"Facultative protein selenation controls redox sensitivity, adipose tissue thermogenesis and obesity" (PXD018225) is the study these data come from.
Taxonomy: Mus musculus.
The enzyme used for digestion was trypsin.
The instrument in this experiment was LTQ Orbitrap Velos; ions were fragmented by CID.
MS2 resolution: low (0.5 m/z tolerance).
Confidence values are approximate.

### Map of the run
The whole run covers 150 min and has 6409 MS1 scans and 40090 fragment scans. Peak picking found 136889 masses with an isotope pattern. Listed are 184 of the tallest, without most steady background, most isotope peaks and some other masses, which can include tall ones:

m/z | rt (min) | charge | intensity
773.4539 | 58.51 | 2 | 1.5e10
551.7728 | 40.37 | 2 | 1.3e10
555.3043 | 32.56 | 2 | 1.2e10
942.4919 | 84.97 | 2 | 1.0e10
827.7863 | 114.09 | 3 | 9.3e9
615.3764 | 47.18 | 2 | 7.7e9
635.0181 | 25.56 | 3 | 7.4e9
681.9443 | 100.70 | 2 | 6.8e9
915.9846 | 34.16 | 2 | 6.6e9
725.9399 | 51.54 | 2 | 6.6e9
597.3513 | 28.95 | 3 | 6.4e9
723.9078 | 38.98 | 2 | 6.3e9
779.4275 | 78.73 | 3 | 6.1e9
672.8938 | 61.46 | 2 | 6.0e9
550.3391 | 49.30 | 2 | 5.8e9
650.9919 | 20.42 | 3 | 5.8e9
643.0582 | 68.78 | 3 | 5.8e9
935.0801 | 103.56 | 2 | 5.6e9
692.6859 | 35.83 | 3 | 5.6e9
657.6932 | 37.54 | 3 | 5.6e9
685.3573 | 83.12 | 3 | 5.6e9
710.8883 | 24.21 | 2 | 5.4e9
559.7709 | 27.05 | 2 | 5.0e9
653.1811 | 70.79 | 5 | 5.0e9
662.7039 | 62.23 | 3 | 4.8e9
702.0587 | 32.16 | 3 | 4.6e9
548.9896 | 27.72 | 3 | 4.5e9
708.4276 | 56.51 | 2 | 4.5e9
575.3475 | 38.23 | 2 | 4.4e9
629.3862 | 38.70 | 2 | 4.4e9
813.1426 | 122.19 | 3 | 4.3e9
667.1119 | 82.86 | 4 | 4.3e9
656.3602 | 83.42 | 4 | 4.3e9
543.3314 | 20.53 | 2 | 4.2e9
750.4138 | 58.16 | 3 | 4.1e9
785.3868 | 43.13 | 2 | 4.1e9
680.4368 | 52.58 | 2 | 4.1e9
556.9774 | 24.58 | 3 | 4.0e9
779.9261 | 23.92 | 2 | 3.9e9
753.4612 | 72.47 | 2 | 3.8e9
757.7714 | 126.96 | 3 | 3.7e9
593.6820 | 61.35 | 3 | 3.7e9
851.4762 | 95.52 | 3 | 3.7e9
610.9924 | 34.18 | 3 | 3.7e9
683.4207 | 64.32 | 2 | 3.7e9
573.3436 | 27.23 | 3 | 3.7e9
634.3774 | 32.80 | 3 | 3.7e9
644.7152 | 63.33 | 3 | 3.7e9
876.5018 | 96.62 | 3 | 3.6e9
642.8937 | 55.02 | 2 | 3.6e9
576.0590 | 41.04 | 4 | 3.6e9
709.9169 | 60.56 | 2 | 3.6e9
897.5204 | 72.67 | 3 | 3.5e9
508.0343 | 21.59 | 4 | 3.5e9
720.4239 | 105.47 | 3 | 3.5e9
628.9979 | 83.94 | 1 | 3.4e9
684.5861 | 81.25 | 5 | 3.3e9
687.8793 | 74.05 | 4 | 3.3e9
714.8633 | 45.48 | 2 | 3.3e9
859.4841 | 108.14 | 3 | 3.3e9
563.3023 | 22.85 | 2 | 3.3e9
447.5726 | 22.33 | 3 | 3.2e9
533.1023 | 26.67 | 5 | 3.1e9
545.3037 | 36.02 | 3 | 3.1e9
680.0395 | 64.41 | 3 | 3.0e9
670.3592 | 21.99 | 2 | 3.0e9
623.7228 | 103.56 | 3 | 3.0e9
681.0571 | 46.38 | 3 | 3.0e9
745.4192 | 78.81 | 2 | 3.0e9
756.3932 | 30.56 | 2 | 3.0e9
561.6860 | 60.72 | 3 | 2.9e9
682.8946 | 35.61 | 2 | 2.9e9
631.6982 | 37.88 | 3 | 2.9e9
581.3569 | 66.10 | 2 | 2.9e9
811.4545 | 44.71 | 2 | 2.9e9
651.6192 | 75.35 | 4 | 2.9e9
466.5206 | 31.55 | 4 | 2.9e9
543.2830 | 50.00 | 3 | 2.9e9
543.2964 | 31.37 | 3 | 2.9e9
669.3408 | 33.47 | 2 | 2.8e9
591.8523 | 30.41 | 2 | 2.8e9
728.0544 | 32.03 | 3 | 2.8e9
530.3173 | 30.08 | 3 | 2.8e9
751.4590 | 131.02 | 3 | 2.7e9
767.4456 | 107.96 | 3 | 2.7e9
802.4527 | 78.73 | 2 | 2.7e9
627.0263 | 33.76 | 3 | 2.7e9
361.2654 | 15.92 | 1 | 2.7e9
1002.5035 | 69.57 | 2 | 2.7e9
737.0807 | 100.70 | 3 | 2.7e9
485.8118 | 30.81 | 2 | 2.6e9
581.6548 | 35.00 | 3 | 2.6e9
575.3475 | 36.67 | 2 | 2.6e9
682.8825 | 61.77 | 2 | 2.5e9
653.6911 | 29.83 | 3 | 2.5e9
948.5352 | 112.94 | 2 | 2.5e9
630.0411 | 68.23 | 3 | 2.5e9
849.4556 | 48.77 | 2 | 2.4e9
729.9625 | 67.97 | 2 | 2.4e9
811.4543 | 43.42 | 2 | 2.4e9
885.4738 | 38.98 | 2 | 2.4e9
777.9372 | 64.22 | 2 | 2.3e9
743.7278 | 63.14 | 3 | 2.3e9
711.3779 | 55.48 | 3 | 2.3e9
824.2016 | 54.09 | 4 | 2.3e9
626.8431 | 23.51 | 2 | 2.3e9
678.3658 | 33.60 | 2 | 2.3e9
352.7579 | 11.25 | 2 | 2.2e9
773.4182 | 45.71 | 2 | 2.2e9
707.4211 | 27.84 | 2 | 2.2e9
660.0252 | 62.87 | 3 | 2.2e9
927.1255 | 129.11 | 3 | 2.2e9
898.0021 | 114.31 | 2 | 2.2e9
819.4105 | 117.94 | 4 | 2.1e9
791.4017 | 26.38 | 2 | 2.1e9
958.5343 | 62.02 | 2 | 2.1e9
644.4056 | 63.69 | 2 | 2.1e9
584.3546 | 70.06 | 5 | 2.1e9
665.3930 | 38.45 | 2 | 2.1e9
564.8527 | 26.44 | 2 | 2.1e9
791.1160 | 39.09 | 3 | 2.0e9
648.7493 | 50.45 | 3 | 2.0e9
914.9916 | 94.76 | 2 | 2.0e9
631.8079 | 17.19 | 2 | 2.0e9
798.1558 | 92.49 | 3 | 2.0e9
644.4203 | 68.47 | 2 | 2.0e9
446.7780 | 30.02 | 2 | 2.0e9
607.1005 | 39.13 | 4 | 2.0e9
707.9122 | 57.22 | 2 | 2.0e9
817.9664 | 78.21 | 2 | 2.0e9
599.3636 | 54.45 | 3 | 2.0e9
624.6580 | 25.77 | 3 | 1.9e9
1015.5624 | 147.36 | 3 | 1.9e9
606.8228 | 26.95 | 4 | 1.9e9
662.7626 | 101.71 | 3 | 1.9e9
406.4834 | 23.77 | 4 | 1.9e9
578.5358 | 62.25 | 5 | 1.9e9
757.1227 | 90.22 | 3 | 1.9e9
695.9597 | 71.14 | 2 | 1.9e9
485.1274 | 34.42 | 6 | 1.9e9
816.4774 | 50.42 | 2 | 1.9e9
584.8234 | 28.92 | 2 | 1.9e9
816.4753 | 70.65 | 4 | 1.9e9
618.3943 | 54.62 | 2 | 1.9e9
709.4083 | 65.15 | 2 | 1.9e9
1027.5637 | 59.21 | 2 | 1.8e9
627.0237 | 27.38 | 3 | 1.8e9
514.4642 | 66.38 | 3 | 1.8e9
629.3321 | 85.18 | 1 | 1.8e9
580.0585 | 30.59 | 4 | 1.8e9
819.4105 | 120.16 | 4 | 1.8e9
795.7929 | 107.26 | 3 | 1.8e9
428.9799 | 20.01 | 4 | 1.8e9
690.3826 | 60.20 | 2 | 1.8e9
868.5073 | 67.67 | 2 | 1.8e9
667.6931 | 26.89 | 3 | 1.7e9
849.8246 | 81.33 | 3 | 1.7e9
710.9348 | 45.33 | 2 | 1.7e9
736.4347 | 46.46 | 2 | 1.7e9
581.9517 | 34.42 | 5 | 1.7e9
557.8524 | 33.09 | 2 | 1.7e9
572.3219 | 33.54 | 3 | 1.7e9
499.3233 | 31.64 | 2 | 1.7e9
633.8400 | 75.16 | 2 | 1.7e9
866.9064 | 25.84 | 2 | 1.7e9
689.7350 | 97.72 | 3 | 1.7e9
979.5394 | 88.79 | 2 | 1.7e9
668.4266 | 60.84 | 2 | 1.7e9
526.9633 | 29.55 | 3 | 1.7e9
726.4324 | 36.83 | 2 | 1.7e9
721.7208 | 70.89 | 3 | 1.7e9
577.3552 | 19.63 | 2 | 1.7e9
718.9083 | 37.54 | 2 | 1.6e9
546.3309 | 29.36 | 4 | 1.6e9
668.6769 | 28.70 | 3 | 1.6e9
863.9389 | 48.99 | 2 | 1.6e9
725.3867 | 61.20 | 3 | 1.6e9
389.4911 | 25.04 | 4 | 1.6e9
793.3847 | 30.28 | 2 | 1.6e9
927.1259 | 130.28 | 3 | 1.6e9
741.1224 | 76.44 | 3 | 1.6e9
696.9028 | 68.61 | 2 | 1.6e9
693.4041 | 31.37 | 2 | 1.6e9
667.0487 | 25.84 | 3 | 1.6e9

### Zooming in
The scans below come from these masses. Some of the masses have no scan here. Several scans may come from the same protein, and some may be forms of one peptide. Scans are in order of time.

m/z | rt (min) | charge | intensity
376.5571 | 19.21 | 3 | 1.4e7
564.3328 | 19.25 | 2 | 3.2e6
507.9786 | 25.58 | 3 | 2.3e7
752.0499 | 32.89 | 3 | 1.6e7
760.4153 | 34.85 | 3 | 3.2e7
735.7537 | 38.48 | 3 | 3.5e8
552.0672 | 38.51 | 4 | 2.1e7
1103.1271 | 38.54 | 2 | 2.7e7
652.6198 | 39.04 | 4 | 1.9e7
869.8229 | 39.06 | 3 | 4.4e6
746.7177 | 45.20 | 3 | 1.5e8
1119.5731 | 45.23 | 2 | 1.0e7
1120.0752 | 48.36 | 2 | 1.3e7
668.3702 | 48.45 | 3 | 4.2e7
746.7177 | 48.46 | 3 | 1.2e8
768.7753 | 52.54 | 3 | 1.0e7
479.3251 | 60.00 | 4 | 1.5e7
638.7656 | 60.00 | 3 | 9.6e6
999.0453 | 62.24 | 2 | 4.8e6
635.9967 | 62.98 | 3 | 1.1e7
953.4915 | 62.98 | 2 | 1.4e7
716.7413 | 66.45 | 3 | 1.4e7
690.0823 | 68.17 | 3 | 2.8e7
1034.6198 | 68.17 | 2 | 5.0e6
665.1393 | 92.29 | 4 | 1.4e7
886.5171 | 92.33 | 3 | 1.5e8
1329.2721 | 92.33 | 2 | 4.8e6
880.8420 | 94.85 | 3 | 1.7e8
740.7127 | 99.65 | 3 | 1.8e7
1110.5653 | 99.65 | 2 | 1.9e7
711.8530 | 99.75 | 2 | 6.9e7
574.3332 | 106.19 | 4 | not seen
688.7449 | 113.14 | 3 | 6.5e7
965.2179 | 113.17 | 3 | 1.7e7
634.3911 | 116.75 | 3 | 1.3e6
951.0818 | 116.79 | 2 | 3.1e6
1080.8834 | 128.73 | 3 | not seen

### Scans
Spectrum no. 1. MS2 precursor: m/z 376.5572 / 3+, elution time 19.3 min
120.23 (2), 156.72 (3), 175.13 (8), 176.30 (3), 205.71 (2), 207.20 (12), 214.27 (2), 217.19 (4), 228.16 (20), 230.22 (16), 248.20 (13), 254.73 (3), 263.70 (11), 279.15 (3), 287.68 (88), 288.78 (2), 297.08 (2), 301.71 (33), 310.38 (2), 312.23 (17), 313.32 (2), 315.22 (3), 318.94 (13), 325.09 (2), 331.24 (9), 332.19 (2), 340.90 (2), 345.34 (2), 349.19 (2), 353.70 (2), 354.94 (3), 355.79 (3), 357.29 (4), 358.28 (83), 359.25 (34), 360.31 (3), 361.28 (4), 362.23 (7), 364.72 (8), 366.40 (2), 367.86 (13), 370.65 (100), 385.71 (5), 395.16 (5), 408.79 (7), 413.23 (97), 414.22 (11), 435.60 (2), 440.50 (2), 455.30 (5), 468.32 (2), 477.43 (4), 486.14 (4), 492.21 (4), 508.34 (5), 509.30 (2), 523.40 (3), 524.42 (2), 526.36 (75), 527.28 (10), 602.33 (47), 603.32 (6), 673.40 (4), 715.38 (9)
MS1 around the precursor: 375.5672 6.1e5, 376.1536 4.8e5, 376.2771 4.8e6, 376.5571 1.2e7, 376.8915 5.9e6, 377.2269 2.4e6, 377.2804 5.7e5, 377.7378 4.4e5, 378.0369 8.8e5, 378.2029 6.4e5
Annotated peaks: {"175.13": "y1", "312.23": "y2", "413.23": "y3", "207.20": "y3(2+)", "526.36": "y4", "263.70": "y4(2+)", "673.40": "y5", "385.71": "y6(2+)", "455.30": "b2", "228.16": "b2(2+)", "602.33": "b3", "301.71": "b3(2+)", "715.38": "b4", "408.79": "b5(2+)", "477.43": "b6(2+)", "508.34": "y4-H2O", "358.28": "b1 or b4(2+)", "370.65": "precursor-H2O(3+)", "120.23": "imm F", "414.22": "y3 isotope", "509.30": "y4-H2O isotope", "527.28": "y4 isotope", "603.32": "b3 isotope"}
Proposed peptides:
* [+229.1629]-QPFLTHR | secure

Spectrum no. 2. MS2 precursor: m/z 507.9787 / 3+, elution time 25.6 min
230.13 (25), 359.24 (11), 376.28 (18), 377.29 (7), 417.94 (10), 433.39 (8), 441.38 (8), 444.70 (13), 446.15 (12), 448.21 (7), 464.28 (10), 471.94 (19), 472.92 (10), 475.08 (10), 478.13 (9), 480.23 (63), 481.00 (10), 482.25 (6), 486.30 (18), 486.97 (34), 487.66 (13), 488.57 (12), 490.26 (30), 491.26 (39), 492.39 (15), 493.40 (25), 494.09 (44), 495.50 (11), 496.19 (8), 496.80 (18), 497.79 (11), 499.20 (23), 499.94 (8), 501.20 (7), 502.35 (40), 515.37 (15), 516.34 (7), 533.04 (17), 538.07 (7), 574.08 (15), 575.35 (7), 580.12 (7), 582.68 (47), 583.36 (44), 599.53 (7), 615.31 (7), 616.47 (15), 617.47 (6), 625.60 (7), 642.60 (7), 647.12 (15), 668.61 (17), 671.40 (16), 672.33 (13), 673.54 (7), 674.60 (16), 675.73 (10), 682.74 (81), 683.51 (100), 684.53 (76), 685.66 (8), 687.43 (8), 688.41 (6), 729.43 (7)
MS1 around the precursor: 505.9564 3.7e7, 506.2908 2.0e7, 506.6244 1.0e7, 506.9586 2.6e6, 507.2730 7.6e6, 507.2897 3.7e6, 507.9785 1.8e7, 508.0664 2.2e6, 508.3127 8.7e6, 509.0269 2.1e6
Annotated peaks: {"376.28": "y1", "533.04": "y8(2+)", "582.68": "y9(2+)", "359.24": "b1", "671.40": "b5", "687.43": "y4-NH3", "486.97": "b8-H2O(2+)", "515.37": "b3 or y2-NH3", "502.35": "precursor-H2O(3+)", "377.29": "y1 isotope"}
Proposed peptides:
* [+229.1629]-EVGVGFATRK[+229.1629] | secure

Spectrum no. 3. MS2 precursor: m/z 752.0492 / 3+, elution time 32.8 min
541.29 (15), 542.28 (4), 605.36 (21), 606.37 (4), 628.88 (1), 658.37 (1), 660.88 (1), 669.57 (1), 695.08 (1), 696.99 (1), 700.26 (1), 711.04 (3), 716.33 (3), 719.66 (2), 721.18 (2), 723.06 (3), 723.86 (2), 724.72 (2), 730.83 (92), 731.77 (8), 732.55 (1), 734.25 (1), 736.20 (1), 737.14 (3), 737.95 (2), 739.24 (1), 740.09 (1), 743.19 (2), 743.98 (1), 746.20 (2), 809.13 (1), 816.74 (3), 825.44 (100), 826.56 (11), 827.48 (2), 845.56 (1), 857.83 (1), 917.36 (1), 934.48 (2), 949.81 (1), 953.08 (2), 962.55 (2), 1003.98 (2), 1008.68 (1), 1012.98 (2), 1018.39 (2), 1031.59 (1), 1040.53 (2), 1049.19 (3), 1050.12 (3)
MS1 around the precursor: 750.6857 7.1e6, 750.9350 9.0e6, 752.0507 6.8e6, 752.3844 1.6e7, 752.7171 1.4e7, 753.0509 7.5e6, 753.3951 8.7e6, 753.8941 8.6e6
Annotated peaks: {"605.36": "y5", "934.48": "b5", "711.04": "b7(2+)", "825.44": "b9(2+)", "541.29": "b2-H2O", "542.28": "b2-H2O isotope", "606.37": "y5 isotope"}
Proposed peptides:
* [+229.1629]-TC[+125.0477]VFEK[+229.1629]ENDPSVM[+15.9949]R | probable

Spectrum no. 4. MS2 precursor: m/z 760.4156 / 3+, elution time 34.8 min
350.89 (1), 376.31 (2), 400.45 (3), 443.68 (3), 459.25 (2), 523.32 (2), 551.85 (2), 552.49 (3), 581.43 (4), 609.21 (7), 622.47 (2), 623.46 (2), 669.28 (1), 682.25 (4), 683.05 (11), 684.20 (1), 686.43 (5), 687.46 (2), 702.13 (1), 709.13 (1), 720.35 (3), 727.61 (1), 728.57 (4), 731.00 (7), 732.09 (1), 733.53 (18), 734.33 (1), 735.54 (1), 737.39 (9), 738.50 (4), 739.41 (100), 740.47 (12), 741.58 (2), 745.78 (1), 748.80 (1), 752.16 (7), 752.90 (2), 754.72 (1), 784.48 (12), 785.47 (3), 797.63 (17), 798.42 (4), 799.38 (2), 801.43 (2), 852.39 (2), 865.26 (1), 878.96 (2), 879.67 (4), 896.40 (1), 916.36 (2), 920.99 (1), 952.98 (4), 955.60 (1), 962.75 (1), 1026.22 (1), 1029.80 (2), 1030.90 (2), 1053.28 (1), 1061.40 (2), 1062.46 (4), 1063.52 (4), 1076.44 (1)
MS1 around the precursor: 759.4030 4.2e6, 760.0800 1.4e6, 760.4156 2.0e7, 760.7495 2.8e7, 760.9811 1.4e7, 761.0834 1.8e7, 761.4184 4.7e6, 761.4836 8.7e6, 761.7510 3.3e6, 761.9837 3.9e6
Annotated peaks: {"376.31": "y1", "523.32": "y2", "686.43": "y3", "801.43": "y4", "1063.52": "y6", "400.45": "b3(2+)", "797.63": "b10(2+)", "878.96": "b11(2+)", "784.48": "y4-NH3", "687.46": "y3 isotope", "785.47": "y4-NH3 isotope"}
Proposed peptides:
* [+229.1629]-K[+229.1629]LVSSENFDDYM[+15.9949]K[+229.1629] | secure

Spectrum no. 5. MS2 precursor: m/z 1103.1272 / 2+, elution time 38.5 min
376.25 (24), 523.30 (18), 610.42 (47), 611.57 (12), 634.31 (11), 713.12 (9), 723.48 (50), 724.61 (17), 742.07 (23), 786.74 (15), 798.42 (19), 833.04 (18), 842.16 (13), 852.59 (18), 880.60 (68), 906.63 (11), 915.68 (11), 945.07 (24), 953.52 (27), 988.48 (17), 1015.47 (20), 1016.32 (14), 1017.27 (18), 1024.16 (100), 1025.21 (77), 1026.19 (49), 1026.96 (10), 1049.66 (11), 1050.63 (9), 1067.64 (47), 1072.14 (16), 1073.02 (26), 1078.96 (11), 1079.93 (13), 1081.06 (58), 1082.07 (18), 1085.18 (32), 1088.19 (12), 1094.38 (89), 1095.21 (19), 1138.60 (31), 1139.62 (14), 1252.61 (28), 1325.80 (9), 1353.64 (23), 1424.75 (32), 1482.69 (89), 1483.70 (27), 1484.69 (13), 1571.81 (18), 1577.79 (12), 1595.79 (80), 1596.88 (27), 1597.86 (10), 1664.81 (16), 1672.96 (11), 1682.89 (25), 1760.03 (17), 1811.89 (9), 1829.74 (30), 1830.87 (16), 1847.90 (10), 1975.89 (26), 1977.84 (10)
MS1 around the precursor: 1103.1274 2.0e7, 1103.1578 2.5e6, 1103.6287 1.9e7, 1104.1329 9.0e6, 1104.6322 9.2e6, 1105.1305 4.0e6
Annotated peaks: {"376.25": "y1", "523.30": "y2", "610.42": "y3", "723.48": "y4", "852.59": "y5", "953.52": "y6", "1067.64": "y7", "1424.75": "y8", "713.12": "y8(2+)", "1571.81": "y9", "786.74": "y9(2+)", "1672.96": "y10", "1760.03": "y11", "880.60": "y11(2+)", "945.07": "y12(2+)", "634.31": "b4", "1138.60": "b6", "1252.61": "b7", "1353.64": "b8", "1482.69": "b9", "742.07": "b9(2+)", "1595.79": "b10", "798.42": "b10(2+)", "1682.89": "b11", "915.68": "b12(2+)", "1577.79": "b10-H2O", "1664.81": "b11-H2O", "1811.89": "b12-H2O", "1094.38": "precursor-H2O(2+)", "611.57": "y3 isotope", "724.61": "y4 isotope", "1139.62": "b6 isotope", "1483.70": "b9 isotope", "1596.88": "b10 isotope"}
Proposed peptides:
* [+229.1629]-SESTFK[+229.1629]NTEISFK[+229.1629] | secure

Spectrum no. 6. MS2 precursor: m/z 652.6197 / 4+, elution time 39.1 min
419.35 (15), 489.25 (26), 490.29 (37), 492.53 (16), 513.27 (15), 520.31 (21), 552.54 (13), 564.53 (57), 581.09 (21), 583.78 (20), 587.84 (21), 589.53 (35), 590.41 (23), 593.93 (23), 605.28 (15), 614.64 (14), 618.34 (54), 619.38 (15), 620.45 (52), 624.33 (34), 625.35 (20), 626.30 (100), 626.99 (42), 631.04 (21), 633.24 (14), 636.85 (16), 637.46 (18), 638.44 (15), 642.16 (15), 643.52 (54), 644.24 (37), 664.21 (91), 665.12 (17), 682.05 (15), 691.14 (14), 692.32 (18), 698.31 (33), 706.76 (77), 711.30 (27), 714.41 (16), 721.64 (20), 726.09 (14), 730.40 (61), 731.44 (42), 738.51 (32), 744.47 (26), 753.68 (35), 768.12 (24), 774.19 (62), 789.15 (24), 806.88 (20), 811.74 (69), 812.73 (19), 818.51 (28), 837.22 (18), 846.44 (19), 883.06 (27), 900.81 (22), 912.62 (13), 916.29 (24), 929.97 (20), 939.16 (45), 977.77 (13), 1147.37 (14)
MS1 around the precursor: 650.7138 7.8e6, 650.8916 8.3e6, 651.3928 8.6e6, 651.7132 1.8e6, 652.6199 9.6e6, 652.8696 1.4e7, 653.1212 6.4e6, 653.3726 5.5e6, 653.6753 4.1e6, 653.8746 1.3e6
Annotated peaks: {"419.35": "y3", "490.29": "y4", "618.34": "y5", "682.05": "b8(2+)", "738.51": "b9(2+)", "789.15": "b10(2+)", "846.44": "b11(2+)", "939.16": "b13(2+)", "664.21": "b14(3+)", "706.76": "b15(3+)", "774.19": "b17(3+)", "714.41": "y6-NH3", "619.38": "y5 isotope"}
Proposed peptides:
* [+229.1629]-K[+229.1629]IHNANPELTDGQIQAMLR | secure

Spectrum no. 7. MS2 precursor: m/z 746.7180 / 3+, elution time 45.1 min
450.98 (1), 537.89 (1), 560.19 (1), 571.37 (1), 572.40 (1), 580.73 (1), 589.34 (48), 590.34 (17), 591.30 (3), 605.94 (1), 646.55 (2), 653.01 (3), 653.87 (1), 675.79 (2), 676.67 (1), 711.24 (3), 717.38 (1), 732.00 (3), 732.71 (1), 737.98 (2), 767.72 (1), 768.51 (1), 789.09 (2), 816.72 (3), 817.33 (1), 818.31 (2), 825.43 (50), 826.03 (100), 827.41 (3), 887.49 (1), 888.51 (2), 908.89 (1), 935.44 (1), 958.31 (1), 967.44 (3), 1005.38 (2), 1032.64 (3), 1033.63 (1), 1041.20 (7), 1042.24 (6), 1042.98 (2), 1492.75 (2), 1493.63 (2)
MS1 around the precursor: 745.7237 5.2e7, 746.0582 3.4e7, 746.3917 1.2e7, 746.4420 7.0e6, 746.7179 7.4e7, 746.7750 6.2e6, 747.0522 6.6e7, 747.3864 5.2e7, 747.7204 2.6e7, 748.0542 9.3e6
Against scan 3, this peptide measures about 15.99 Da lighter. The peaks in common include that scan's b7(2+) and b9(2+). Moved by the same mass: that scan's y5 to 589.34.
Annotated peaks: {"589.34": "y5", "653.01": "y9(2+)", "711.24": "b7(2+)", "825.43": "b9(2+)", "967.44": "b12(2+)", "1032.64": "b13(2+)", "590.34": "y5 isotope"}
Proposed peptides:
* [+229.1629]-TC[+125.0477]VFEK[+229.1629]ENDPSVMR | secure

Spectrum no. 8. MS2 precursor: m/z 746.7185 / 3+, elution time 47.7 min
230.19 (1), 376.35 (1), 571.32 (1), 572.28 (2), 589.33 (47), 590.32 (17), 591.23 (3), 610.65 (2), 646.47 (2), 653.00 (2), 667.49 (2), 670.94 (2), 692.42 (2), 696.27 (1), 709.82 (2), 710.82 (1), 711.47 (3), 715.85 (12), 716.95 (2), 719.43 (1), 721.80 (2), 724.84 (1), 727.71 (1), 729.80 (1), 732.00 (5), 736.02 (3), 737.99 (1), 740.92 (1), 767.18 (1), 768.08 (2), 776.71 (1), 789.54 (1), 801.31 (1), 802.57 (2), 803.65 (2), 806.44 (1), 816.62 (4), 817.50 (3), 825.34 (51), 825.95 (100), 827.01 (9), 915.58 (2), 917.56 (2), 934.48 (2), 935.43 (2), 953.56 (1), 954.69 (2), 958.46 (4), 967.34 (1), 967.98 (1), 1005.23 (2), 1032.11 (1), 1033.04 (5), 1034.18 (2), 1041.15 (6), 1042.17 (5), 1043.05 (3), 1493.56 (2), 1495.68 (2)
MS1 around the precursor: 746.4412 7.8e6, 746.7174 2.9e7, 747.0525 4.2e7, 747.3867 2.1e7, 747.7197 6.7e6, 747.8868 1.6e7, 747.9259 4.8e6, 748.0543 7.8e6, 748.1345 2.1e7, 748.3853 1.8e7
The same precursor as scan 7, but 3 min later. Shared peaks include that scan's b9(2+), y5 and y9(2+).
Annotated peaks: {"589.33": "y5", "653.00": "y9(2+)", "934.48": "b5", "768.08": "b8(2+)", "825.34": "b9(2+)", "917.56": "b11(2+)", "816.62": "b9-H2O(2+)", "590.32": "y5 isotope", "935.43": "b5 isotope"}
Proposed peptides:
* [+229.1629]-TC[+125.0477]VFEK[+229.1629]ENDPSVMR | secure

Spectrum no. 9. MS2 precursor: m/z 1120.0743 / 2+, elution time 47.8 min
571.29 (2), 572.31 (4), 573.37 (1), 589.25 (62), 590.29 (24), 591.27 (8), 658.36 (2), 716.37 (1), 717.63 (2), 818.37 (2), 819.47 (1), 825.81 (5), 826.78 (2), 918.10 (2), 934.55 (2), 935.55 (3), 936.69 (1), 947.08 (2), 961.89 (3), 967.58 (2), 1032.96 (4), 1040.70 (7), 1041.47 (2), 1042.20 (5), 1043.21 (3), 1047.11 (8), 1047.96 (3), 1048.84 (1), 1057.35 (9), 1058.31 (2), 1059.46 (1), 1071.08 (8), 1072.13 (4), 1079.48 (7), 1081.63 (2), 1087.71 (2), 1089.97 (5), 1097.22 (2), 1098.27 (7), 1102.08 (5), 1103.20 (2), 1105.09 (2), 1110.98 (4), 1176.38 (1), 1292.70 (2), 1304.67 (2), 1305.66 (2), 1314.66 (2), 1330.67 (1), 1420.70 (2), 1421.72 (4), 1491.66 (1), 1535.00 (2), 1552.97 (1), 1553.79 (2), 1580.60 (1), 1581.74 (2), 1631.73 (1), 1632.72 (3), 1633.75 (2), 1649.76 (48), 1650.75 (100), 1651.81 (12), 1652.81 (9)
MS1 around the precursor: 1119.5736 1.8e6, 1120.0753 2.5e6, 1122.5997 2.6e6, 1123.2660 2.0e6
Annotated peaks: {"589.25": "y5", "1304.67": "y9", "934.55": "b5", "1420.70": "b7", "1649.76": "b9", "572.31": "y5-NH3", "1632.72": "b9-NH3", "573.37": "y5-NH3 isotope", "590.29": "y5 isotope", "1305.66": "y9 isotope", "1633.75": "b9-NH3 isotope"}
Proposed peptides:
* [+229.1629]-TC[+125.0477]VFEK[+229.1629]ENDPSVMR via the M+1 peak | secure

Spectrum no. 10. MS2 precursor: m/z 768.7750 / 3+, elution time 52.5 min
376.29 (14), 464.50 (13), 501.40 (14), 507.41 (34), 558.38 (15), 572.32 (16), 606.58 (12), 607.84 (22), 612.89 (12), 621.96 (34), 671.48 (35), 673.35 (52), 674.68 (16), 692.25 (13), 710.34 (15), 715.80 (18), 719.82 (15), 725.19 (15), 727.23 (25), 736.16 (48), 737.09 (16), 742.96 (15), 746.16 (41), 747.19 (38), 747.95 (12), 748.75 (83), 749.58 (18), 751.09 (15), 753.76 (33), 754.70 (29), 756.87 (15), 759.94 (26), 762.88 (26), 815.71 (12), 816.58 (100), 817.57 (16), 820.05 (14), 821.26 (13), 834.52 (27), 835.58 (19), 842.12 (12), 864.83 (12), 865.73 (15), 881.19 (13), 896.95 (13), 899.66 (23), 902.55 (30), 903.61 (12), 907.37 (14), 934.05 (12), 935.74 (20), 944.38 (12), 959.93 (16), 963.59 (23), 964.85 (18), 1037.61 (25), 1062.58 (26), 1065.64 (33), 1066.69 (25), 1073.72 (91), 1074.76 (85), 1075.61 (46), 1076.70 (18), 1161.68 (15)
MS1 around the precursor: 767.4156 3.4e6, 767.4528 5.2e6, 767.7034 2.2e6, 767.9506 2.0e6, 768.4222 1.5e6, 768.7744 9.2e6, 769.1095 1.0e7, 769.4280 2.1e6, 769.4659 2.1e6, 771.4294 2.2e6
Annotated peaks: {"376.29": "y1", "507.41": "y2", "606.58": "y3", "834.52": "y4", "963.59": "y5", "1062.58": "y6", "1161.68": "y7", "816.58": "y9(2+)", "902.55": "y11(2+)", "501.40": "b2", "558.38": "b3", "673.35": "b4", "621.96": "b7(2+)", "671.48": "b8(2+)", "736.16": "b9(2+)", "899.66": "b11(2+)", "572.32": "b6(2+) or y7-H2O(2+)", "762.88": "precursor-H2O(3+)", "835.58": "y4 isotope"}
Proposed peptides:
* [+229.1629]-RDGDK[+229.1629]LVVEC[+125.0477]VMK[+229.1629] | secure

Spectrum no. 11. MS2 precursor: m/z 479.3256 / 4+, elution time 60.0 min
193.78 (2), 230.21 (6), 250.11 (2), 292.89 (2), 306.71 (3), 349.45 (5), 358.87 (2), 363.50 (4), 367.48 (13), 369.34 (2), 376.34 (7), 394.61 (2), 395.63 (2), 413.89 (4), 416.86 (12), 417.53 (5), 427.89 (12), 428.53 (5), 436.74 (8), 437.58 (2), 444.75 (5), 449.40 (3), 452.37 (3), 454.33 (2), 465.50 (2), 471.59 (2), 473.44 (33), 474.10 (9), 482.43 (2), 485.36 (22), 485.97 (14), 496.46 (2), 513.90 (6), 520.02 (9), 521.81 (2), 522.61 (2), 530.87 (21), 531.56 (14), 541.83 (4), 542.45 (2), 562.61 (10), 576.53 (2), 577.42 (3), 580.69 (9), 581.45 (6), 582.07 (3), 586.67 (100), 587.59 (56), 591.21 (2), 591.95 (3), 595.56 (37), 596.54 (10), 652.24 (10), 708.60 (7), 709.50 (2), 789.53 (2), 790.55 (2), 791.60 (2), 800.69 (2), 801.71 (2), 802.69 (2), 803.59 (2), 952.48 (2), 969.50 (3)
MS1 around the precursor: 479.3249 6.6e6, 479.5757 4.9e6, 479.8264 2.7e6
Annotated peaks: {"376.34": "y1", "367.48": "y2(2+)", "416.86": "y3(2+)", "473.44": "y4(2+)", "530.87": "y5(2+)", "595.56": "y6(2+)", "652.24": "y7(2+)", "427.89": "b5(2+)", "969.50": "b6", "485.36": "b6(2+)", "541.83": "b7(2+)", "586.67": "y6-H2O(2+)", "482.43": "b2-NH3"}
Proposed peptides:
* [+229.1629]-RLLLEDLVK[+229.1629]K[+229.1629] | secure

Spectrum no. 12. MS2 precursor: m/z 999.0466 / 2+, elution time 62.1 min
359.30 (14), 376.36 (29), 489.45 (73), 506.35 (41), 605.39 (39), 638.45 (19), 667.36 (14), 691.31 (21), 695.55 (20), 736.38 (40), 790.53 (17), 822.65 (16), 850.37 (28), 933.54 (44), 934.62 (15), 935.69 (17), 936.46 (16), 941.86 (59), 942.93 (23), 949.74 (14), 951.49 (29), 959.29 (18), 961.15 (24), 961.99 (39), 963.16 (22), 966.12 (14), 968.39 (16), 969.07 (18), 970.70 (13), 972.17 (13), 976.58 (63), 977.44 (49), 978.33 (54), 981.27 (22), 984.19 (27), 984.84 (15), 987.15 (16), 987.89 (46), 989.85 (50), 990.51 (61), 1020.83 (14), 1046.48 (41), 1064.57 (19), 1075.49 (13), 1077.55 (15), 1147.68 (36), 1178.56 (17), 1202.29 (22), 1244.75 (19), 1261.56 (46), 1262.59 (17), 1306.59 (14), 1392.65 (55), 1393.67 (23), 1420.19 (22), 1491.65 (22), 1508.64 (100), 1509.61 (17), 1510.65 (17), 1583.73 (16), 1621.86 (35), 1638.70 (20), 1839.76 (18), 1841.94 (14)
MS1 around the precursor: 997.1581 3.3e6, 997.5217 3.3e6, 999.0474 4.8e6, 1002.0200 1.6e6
Annotated peaks: {"376.36": "y1", "489.45": "y2", "691.31": "y4", "933.54": "y6", "1046.48": "y7", "1147.68": "y8", "1261.56": "y9", "1392.65": "y10", "1638.70": "y12", "359.30": "b1", "506.35": "b2", "605.39": "b3", "736.38": "b4", "850.37": "b5", "951.49": "b6", "1064.57": "b7", "1178.56": "b8", "1306.59": "b9", "1508.64": "b11", "1621.86": "b12", "1244.75": "y9-NH3", "1491.65": "y11 or b11-NH3", "990.51": "precursor-H2O(2+)", "934.62": "y6 isotope", "1262.59": "y9 isotope", "1509.61": "b11 isotope"}
Proposed peptides:
* [+229.1629]-EFVMNTINQSDIK[+229.1629] | secure

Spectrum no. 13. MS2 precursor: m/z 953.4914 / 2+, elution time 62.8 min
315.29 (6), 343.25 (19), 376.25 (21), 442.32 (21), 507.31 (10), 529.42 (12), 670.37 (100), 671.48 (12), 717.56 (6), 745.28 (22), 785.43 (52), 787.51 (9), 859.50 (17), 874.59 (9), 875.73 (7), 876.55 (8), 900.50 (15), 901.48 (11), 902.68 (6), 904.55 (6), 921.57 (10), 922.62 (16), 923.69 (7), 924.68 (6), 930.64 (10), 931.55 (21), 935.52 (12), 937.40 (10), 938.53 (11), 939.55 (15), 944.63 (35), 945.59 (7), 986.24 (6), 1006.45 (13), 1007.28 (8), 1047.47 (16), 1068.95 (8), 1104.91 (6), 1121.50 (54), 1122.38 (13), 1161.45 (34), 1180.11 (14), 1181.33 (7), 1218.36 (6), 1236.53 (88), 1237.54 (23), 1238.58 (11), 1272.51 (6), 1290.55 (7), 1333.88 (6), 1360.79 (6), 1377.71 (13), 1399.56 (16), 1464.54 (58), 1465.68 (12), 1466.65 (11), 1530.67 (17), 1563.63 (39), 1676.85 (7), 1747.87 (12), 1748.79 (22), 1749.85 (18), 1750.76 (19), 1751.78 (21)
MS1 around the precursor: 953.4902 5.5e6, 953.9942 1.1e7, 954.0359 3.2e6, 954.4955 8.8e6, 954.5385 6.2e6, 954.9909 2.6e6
Annotated peaks: {"376.25": "y1", "507.31": "y2", "670.37": "y3", "785.43": "y4", "900.50": "y5", "1047.47": "y6", "1161.45": "y7", "1290.55": "y8", "1377.71": "y9", "1464.54": "y10", "1563.63": "y11", "343.25": "b1", "442.32": "b2", "529.42": "b3", "745.28": "b5", "859.50": "b6", "1006.45": "b7", "1121.50": "b8", "1236.53": "b9", "1399.56": "b10", "1530.67": "b11", "1272.51": "y8-H2O", "315.29": "a1", "717.56": "a5", "944.63": "precursor-H2O(2+)", "671.48": "y3 isotope", "901.48": "y5 isotope", "1007.28": "b7 isotope", "1122.38": "b8 isotope", "1237.54": "b9 isotope", "1465.68": "y10 isotope"}
Proposed peptides:
* [+229.1629]-LVSSENFDDYMK[+229.1629] | secure

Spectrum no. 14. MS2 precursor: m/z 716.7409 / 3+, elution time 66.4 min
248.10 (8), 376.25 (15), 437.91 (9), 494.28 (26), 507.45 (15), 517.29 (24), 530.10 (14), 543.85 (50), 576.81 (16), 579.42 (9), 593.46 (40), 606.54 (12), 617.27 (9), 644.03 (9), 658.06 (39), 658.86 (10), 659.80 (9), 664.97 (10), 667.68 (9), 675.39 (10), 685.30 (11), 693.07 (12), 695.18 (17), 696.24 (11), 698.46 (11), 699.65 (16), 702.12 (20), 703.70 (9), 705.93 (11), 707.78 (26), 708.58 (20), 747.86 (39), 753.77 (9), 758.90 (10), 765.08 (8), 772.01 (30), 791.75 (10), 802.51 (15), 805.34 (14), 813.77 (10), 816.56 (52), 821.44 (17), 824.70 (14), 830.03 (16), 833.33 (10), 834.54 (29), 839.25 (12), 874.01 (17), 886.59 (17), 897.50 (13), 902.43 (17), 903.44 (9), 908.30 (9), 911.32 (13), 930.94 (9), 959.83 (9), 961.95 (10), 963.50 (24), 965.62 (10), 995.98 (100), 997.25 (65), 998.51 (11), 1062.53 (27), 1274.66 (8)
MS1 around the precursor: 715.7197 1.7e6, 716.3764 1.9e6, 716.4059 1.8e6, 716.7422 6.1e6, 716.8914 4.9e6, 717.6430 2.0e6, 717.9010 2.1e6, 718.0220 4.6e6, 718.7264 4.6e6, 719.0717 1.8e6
Relative to scan 10, this peptide measures about 156.10 Da lighter. The peaks in common include that scan's y1, y2, y4, y5, y6, y9(2+) and y11(2+). Moved by the same mass, divided by the ion's charge: scan 10's b4 to 517.29 (b3 here), b7(2+) to 543.85 (b6(2+) here), b8(2+) to 593.46 (b7(2+) here), b9(2+) to 658.06 (b8(2+) here), b11(2+) to 821.44 (b10(2+) here).
Annotated peaks: {"376.25": "y1", "507.45": "y2", "834.54": "y4", "963.50": "y5", "1062.53": "y6", "1274.66": "y8", "816.56": "y9(2+)", "874.01": "y10(2+)", "902.43": "y11(2+)", "517.29": "b3", "437.91": "b4(2+)", "494.28": "b5(2+)", "543.85": "b6(2+)", "593.46": "b7(2+)", "658.06": "b8(2+)", "772.01": "b9(2+)", "821.44": "b10(2+)"}
Proposed peptides:
* [+229.1629]-DGDK[+229.1629]LVVEC[+125.0477]VMK[+229.1629] | secure

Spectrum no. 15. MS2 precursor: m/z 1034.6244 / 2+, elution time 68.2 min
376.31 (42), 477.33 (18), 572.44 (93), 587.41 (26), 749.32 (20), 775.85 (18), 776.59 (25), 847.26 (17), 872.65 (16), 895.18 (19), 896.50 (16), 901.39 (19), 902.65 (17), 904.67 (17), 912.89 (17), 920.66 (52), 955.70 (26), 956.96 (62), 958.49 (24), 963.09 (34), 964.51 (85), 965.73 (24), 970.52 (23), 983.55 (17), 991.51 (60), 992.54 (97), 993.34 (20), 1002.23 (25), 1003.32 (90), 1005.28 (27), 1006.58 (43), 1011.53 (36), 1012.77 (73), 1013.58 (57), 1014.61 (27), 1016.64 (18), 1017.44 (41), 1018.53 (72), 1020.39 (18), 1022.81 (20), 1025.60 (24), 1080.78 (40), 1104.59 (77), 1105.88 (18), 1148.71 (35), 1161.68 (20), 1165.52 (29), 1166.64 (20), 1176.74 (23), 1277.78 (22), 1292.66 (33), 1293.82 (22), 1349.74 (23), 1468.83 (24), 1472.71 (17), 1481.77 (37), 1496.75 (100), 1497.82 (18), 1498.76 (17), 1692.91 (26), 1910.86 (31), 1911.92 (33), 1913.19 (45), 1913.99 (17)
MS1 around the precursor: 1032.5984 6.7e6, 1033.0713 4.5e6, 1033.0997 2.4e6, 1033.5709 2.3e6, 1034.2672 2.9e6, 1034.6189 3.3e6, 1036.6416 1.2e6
Annotated peaks: {"376.31": "y1", "572.44": "y3", "776.59": "y5", "964.51": "y7", "1148.71": "y9", "1277.78": "y10", "1481.77": "y12", "587.41": "b1", "920.66": "b4", "991.51": "b5", "1104.59": "b6", "1161.68": "b7", "1292.66": "b8", "1349.74": "b9", "1496.75": "b10", "1692.91": "b12", "902.65": "b4-H2O", "1468.83": "a10", "1025.60": "precursor-H2O(2+)", "1293.82": "b8 isotope", "1497.82": "b10 isotope"}
Proposed peptides:
* [+229.1629]-K[+229.1629]FGEAIGMGFPVK[+229.1629] | secure

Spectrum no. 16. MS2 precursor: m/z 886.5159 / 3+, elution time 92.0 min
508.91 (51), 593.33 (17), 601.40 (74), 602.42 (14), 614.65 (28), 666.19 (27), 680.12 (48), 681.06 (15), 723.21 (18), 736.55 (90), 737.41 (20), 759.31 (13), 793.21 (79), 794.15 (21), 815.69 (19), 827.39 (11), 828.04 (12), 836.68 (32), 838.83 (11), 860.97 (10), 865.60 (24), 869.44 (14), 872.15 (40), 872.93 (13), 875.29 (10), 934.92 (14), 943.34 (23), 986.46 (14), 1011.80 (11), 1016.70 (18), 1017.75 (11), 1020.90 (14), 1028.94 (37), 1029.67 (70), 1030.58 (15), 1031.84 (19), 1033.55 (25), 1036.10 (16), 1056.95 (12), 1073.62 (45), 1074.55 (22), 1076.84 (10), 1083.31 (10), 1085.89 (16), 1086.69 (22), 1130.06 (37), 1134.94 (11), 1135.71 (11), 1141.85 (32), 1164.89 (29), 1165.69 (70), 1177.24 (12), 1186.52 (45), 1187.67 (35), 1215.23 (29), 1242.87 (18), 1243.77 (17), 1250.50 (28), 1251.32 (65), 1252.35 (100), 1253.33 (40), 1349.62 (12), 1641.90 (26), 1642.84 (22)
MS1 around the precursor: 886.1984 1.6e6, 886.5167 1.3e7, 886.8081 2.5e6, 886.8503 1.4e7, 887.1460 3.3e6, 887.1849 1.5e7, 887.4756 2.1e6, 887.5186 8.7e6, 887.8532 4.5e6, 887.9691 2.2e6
Annotated peaks: {"601.40": "y5", "986.46": "y9", "1073.62": "y10", "1186.52": "y11", "1641.90": "y15", "1036.10": "y17(2+)", "1130.06": "y19(2+)", "1016.70": "b6", "508.91": "b6(2+)", "614.65": "b8(2+)", "680.12": "b9(2+)", "736.55": "b10(2+)", "793.21": "b11(2+)", "836.68": "b12(2+)", "943.34": "b14(2+)", "1028.94": "b16(2+)", "1085.89": "b17(2+)", "869.44": "y8-H2O", "1076.84": "b17-H2O(2+)", "602.42": "y5 isotope", "1017.75": "b6 isotope", "1074.55": "y10 isotope", "1187.67": "y11 isotope", "1642.84": "y15 isotope"}
Proposed peptides:
* [+229.1629]-VAGMAK[+229.1629]PNMIISVNGDLVTIR | secure

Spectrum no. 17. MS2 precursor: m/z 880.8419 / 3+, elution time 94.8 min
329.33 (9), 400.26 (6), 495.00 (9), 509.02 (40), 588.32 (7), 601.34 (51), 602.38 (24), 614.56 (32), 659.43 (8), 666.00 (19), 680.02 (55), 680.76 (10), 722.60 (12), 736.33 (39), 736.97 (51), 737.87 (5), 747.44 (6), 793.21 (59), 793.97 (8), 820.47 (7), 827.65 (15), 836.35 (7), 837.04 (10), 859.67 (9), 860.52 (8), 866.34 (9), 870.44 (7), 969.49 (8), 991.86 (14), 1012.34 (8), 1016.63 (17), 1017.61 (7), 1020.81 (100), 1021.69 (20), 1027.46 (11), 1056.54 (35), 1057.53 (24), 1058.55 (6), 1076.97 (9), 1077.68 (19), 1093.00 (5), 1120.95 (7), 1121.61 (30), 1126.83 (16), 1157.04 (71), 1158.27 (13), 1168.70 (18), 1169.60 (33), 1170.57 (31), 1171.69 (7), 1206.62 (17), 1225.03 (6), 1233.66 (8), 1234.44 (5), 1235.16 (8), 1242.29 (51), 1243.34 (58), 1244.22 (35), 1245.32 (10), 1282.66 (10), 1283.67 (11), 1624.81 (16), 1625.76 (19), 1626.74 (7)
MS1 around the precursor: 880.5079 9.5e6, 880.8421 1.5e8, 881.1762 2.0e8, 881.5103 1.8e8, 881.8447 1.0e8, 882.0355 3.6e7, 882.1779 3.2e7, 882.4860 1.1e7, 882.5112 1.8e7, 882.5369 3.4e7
Against scan 16, this peptide measures about 17.02 Da lighter. Shared peaks include that scan's b6, b6(2+), b8(2+), b9(2+), b10(2+), b11(2+), b12(2+) and y5. Moved by the same mass, divided by the ion's charge: that scan's b16(2+) to 1020.81, b17(2+) to 1076.97, y9 to 969.49, y10 to 1056.54, y11 to 1169.60.
Annotated peaks: {"601.34": "y5", "870.44": "y8", "969.49": "y9", "1056.54": "y10", "1169.60": "y11", "1282.66": "y12", "1624.81": "y15", "991.86": "y16(2+)", "1027.46": "y17(2+)", "1093.00": "y18(2+)", "1121.61": "y19(2+)", "1157.04": "y20(2+)", "329.33": "b1", "400.26": "b2", "588.32": "b4", "659.43": "b5", "1016.63": "b6", "509.02": "b6(2+)", "614.56": "b8(2+)", "680.02": "b9(2+)", "736.33": "b10(2+)", "793.21": "b11(2+)", "836.35": "b12(2+)", "1020.81": "b16(2+)", "1076.97": "b17(2+)", "1126.83": "b18(2+)", "1233.66": "b20(2+)", "827.65": "b12-H2O(2+)", "602.38": "y5 isotope", "1017.61": "b6 isotope", "1057.53": "y10 isotope", "1625.76": "y15 isotope"}
Proposed peptides:
* [+229.1629]-VAGMAK[+229.1629]PNMIISVN[-17.0265]GDLVTIR | favoured

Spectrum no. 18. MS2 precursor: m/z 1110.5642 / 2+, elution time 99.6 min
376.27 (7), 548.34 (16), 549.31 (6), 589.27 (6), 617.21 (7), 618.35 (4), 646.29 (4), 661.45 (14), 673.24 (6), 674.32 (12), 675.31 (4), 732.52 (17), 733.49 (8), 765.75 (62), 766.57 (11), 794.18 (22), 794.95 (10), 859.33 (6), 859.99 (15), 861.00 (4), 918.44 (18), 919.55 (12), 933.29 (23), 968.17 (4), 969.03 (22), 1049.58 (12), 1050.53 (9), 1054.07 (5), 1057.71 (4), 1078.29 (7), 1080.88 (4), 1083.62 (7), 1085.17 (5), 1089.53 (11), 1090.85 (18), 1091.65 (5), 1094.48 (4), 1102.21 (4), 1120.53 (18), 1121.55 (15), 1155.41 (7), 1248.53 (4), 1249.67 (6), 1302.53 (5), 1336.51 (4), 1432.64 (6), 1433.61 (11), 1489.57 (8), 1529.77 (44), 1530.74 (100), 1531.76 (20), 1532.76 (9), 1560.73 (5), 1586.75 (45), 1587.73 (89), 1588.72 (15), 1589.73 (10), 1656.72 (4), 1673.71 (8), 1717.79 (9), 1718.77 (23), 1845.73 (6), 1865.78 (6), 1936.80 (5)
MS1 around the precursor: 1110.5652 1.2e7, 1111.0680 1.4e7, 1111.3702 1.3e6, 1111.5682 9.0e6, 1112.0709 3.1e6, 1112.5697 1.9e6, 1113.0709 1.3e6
Annotated peaks: {"376.27": "y1", "548.34": "y3", "661.45": "y4", "732.52": "y5", "918.44": "y6", "1049.58": "y7", "1120.53": "y8", "1248.53": "y9", "1432.64": "y11", "1529.77": "y12", "765.75": "y12(2+)", "1586.75": "y13", "794.18": "y13(2+)", "1717.79": "y14", "859.33": "y14(2+)", "933.29": "y15(2+)", "1302.53": "b13", "617.21": "b6-NH3", "673.24": "b7-H2O", "674.32": "b7-NH3", "1083.62": "b11-NH3", "549.31": "y3 isotope", "618.35": "b6-NH3 isotope", "675.31": "b7-NH3 isotope", "733.49": "y5 isotope", "919.55": "y6 isotope", "1050.53": "y7 isotope", "1121.55": "y8 isotope"}
Proposed peptides:
* NGIAFMGPPSQAMWALGDK[+229.1629] | secure

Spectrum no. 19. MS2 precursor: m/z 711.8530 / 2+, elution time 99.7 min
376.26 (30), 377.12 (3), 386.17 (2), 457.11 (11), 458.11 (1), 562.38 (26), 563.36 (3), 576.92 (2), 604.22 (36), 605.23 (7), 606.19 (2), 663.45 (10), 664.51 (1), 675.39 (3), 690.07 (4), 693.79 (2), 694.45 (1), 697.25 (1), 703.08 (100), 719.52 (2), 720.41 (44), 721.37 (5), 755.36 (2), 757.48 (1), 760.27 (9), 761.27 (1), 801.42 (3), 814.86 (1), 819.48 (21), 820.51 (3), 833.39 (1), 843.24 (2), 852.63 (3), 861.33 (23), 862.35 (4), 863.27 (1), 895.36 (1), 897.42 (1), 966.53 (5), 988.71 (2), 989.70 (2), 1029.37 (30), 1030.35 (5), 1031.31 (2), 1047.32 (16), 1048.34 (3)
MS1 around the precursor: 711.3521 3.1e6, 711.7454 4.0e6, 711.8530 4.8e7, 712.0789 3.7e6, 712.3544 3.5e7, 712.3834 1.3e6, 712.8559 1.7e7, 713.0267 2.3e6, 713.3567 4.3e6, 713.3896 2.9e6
Annotated peaks: {"376.26": "y1", "562.38": "y2", "663.45": "y3", "720.41": "y4", "819.48": "y5", "966.53": "y6", "386.17": "b2", "457.11": "b3", "604.22": "b4", "760.27": "b6", "861.33": "b7", "1047.32": "b8", "801.42": "y5-H2O", "1029.37": "b8-H2O", "703.08": "precursor-H2O(2+)", "377.12": "y1 isotope", "458.11": "b3 isotope", "563.36": "y2 isotope", "605.23": "b4 isotope", "664.51": "y3 isotope", "721.37": "y4 isotope", "761.27": "b6 isotope", "820.51": "y5 isotope", "862.35": "b7 isotope", "1030.35": "b8-H2O isotope", "1048.34": "b8 isotope"}
Proposed peptides:
* [+42.0106]-C[+125.0477]DAFVGTWK[+229.1629] | secure

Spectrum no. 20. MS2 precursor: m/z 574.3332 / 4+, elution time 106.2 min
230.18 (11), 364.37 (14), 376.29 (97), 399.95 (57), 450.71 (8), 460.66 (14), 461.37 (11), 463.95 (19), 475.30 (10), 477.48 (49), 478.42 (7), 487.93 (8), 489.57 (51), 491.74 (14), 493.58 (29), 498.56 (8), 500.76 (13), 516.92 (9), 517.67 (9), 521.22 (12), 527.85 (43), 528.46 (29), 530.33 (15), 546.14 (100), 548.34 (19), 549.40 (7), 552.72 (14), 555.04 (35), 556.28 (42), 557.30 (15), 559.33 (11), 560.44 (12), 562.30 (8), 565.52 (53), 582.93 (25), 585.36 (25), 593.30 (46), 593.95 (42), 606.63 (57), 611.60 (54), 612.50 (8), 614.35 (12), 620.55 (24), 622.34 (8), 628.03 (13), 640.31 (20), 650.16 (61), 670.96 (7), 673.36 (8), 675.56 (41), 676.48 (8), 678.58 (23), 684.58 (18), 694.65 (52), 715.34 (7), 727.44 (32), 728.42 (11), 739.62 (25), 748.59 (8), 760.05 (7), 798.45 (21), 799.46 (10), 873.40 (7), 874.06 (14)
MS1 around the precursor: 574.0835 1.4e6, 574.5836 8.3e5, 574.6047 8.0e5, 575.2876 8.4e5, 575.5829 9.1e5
Annotated peaks: {"376.29": "y1", "477.48": "y2", "548.34": "y3", "498.56": "y7(2+)", "555.04": "y8(2+)", "620.55": "y9(2+)", "684.58": "y10(2+)", "748.59": "y11(2+)", "614.35": "b4", "727.44": "b5", "798.45": "b6", "527.85": "b8(2+)", "593.30": "b9(2+)", "650.16": "b10(2+)", "678.58": "b11(2+)", "760.05": "b12(2+)", "873.40": "b14(2+)", "530.33": "y3-H2O", "478.42": "y2 isotope", "549.40": "y3 isotope", "728.42": "b5 isotope", "799.46": "b6 isotope"}
Proposed peptides:
* [+229.1629]-VVGELAQQMIGYNLATK[+229.1629] via the M+1 peak | secure

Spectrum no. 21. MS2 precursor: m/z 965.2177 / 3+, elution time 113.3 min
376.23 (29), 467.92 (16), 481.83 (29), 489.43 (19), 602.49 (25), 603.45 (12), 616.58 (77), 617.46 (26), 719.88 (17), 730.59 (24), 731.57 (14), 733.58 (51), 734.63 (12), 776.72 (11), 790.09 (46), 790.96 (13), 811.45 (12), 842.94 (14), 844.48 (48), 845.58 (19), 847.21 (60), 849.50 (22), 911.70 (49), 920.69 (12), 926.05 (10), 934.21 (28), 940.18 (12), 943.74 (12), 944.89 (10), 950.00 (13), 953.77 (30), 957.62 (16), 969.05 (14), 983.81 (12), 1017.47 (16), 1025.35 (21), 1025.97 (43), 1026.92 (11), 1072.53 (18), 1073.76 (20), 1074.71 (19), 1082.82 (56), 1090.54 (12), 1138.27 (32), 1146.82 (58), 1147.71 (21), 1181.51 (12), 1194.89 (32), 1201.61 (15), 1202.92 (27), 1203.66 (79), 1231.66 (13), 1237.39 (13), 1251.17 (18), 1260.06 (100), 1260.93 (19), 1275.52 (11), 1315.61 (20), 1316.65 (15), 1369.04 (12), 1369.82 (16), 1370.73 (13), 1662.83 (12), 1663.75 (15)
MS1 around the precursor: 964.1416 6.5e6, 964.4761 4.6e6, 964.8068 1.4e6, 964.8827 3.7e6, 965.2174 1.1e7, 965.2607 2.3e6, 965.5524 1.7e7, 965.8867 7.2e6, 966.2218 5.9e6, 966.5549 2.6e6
Annotated peaks: {"376.23": "y1", "489.43": "y2", "602.49": "y3", "730.59": "y4", "844.48": "y5", "957.62": "y6", "1072.53": "y7", "1201.61": "y8", "1315.61": "y9", "1662.83": "y12", "1275.52": "y18(2+)", "849.50": "b3", "481.83": "b4(2+)", "1231.66": "b7", "616.58": "b7(2+)", "733.58": "b9(2+)", "790.09": "b10(2+)", "847.21": "b11(2+)", "911.70": "b12(2+)", "969.05": "b13(2+)", "1025.97": "b14(2+)", "1082.82": "b15(2+)", "1146.82": "b16(2+)", "1260.06": "b18(2+)", "1073.76": "b15-H2O(2+)", "1251.17": "b18-NH3(2+) or b18-H2O(2+)", "603.45": "y3 isotope", "731.57": "y4 isotope", "845.58": "y5 isotope", "1316.65": "y9 isotope", "1663.75": "y12 isotope"}
Proposed peptides:
* [+229.1629]-DK[+229.1629]FLPGDSFLNEDLNQLIK[+229.1629] | secure

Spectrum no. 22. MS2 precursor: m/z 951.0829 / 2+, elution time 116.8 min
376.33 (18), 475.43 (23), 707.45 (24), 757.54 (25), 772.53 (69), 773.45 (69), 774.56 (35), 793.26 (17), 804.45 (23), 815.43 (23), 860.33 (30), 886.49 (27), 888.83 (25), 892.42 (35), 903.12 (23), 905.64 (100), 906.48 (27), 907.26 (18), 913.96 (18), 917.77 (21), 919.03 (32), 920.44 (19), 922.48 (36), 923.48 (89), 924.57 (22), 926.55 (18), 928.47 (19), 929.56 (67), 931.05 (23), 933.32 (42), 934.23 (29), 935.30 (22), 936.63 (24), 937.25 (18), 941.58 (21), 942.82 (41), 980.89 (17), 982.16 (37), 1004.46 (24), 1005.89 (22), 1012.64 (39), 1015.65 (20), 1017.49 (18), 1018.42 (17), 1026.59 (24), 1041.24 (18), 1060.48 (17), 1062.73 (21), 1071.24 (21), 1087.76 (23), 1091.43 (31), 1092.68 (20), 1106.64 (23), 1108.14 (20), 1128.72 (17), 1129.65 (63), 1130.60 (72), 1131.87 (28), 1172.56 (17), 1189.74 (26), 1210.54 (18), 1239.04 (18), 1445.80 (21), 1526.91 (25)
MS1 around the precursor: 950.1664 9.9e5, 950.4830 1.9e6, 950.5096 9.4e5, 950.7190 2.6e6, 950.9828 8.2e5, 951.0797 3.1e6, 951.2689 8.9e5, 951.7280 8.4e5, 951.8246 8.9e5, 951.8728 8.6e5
Annotated peaks: {"376.33": "y1", "475.43": "y2", "772.53": "y5", "1128.72": "y8", "1445.80": "y11", "773.45": "b5", "1129.65": "b8", "941.58": "b6-H2O", "774.56": "b5 isotope"}
Proposed peptides:
* [+229.1629]-LLSTEWGLPSIVK[+229.1629] | probable

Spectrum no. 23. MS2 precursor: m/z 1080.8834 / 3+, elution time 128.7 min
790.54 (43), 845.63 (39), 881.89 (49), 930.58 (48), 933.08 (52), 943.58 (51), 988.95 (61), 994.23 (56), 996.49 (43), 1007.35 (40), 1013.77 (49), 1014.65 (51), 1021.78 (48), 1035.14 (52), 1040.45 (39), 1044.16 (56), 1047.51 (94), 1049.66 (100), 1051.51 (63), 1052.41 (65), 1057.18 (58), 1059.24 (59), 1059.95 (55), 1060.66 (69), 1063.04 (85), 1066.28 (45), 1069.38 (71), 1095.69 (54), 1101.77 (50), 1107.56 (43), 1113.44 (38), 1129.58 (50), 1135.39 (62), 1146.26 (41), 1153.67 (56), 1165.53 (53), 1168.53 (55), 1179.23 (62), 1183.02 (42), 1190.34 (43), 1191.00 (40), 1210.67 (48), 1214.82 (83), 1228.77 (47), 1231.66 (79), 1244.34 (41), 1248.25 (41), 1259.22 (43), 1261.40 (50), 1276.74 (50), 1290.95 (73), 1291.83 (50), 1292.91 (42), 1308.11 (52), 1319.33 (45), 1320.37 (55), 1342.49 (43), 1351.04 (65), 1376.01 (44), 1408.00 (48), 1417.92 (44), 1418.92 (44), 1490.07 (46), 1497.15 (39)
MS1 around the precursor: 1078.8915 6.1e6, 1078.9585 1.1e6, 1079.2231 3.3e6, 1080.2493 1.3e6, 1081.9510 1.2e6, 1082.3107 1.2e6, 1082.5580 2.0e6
Annotated peaks: {"1060.66": "y11", "988.95": "y20(2+)", "1417.92": "b12", "1418.92": "b12 isotope"}
Proposed peptides:
* [+229.1629]-LSPRIDGPPTPGSLRFDGSP[+15.9949]GQMGGGGPMR via the M+1 peak | outside chance
* [+229.1629]-LSPRIDGPPTPGSLRFDGSPGQM[+15.9949]GGGGPMR via the M+1 peak | outside chance
* [+229.1629]-LSPRIDGPPTPGSLRFDGSPGQMGGGGPM[+15.9949]R via the M+1 peak | outside chance
* [+229.1629]-LSPRIDGPPTP[+15.9949]GSLRFDGSPGQMGGGGPMR via the M+1 peak | outside chance
These differ only in where the modification sits.

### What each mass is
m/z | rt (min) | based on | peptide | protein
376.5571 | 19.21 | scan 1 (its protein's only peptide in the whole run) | [+229.1629]-QPFLTHR | Lama4 (rests on one peptide)
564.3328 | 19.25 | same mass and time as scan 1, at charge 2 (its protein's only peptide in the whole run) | [+229.1629]-QPFLTHR | Lama4 (rests on one peptide)
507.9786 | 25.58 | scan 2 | [+229.1629]-EVGVGFATRK[+229.1629] | Fabp4
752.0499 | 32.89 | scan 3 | [+229.1629]-TC[+125.0477]VFEK[+229.1629]ENDPSVM[+15.9949]R | Acaca
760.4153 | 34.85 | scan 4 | [+229.1629]-K[+229.1629]LVSSENFDDYM[+15.9949]K[+229.1629] | Fabp4
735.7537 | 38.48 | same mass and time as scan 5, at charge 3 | [+229.1629]-SESTFK[+229.1629]NTEISFK[+229.1629] | Fabp4
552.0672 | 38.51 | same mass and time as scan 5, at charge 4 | [+229.1629]-SESTFK[+229.1629]NTEISFK[+229.1629] | Fabp4
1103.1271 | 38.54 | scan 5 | [+229.1629]-SESTFK[+229.1629]NTEISFK[+229.1629] | Fabp4
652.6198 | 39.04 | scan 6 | [+229.1629]-K[+229.1629]IHNANPELTDGQIQAMLR | Acaca
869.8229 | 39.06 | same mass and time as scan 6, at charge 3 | [+229.1629]-K[+229.1629]IHNANPELTDGQIQAMLR | Acaca
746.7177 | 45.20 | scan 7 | [+229.1629]-TC[+125.0477]VFEK[+229.1629]ENDPSVMR | Acaca
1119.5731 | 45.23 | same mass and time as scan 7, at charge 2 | [+229.1629]-TC[+125.0477]VFEK[+229.1629]ENDPSVMR | Acaca
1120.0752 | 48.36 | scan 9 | [+229.1629]-TC[+125.0477]VFEK[+229.1629]ENDPSVMR via the M+1 peak | Acaca
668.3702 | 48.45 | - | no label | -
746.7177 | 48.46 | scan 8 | [+229.1629]-TC[+125.0477]VFEK[+229.1629]ENDPSVMR | Acaca
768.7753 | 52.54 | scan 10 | [+229.1629]-RDGDK[+229.1629]LVVEC[+125.0477]VMK[+229.1629] | Fabp4
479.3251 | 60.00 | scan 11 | [+229.1629]-RLLLEDLVK[+229.1629]K[+229.1629] | Acaca
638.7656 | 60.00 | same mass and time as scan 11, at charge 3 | [+229.1629]-RLLLEDLVK[+229.1629]K[+229.1629] | Acaca
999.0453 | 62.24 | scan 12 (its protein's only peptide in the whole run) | [+229.1629]-EFVMNTINQSDIK[+229.1629] | Pcf11 (rests on one peptide)
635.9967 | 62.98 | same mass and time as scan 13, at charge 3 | [+229.1629]-LVSSENFDDYMK[+229.1629] | Fabp4
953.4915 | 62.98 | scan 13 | [+229.1629]-LVSSENFDDYMK[+229.1629] | Fabp4
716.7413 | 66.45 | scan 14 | [+229.1629]-DGDK[+229.1629]LVVEC[+125.0477]VMK[+229.1629] | Fabp4
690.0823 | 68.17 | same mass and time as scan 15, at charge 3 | [+229.1629]-K[+229.1629]FGEAIGMGFPVK[+229.1629] | Gtf2i
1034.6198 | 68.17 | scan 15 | [+229.1629]-K[+229.1629]FGEAIGMGFPVK[+229.1629] | Gtf2i
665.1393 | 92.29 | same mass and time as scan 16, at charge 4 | [+229.1629]-VAGMAK[+229.1629]PNMIISVNGDLVTIR | Fabp4
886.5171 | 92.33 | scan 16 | [+229.1629]-VAGMAK[+229.1629]PNMIISVNGDLVTIR | Fabp4
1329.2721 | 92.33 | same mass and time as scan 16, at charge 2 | [+229.1629]-VAGMAK[+229.1629]PNMIISVNGDLVTIR | Fabp4
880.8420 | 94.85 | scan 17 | [+229.1629]-VAGMAK[+229.1629]PNMIISVN[-17.0265]GDLVTIR (uncertain) | Fabp4, if the peptide is right
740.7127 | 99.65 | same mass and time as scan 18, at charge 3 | NGIAFMGPPSQAMWALGDK[+229.1629] | Acaca
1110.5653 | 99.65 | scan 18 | NGIAFMGPPSQAMWALGDK[+229.1629] | Acaca
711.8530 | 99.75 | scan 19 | [+42.0106]-C[+125.0477]DAFVGTWK[+229.1629] | Fabp4
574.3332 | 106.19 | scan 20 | [+229.1629]-VVGELAQQMIGYNLATK[+229.1629] via the M+1 peak | Suclg2
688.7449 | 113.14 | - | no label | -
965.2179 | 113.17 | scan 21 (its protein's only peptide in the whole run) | [+229.1629]-DK[+229.1629]FLPGDSFLNEDLNQLIK[+229.1629] | Noc3l (rests on one peptide)
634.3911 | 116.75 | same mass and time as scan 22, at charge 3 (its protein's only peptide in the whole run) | [+229.1629]-LLSTEWGLPSIVK[+229.1629] | Prelid3b (rests on one peptide)
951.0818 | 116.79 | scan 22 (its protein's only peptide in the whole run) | [+229.1629]-LLSTEWGLPSIVK[+229.1629] | Prelid3b (rests on one peptide)
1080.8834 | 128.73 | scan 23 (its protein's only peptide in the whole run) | [+229.1629]-LSPRIDGPPTPGSLRFDGSP[+15.9949]GQMGGGGPMR via the M+1 peak (only a guess) | Pcf11, if the peptide is right (rests on one peptide)

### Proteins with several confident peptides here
- Scans 2, 4, 5, 10, 13, 14, 16 and 19: 8 peptides of Fatty acid-binding protein, adipocyte (Fabp4, P04117). These scans cover residues 2-66 and 109-121 of its 132 residues. Scan 17 may belong here too.
- Scans 3, 6, 7, 8, 9, 11 and 18: 4 peptides of Acetyl-CoA carboxylase 1 (Acaca, Q5SWU9). These scans cover residues 224-242, 741-754 and 2220-2248 of its 2345 residues.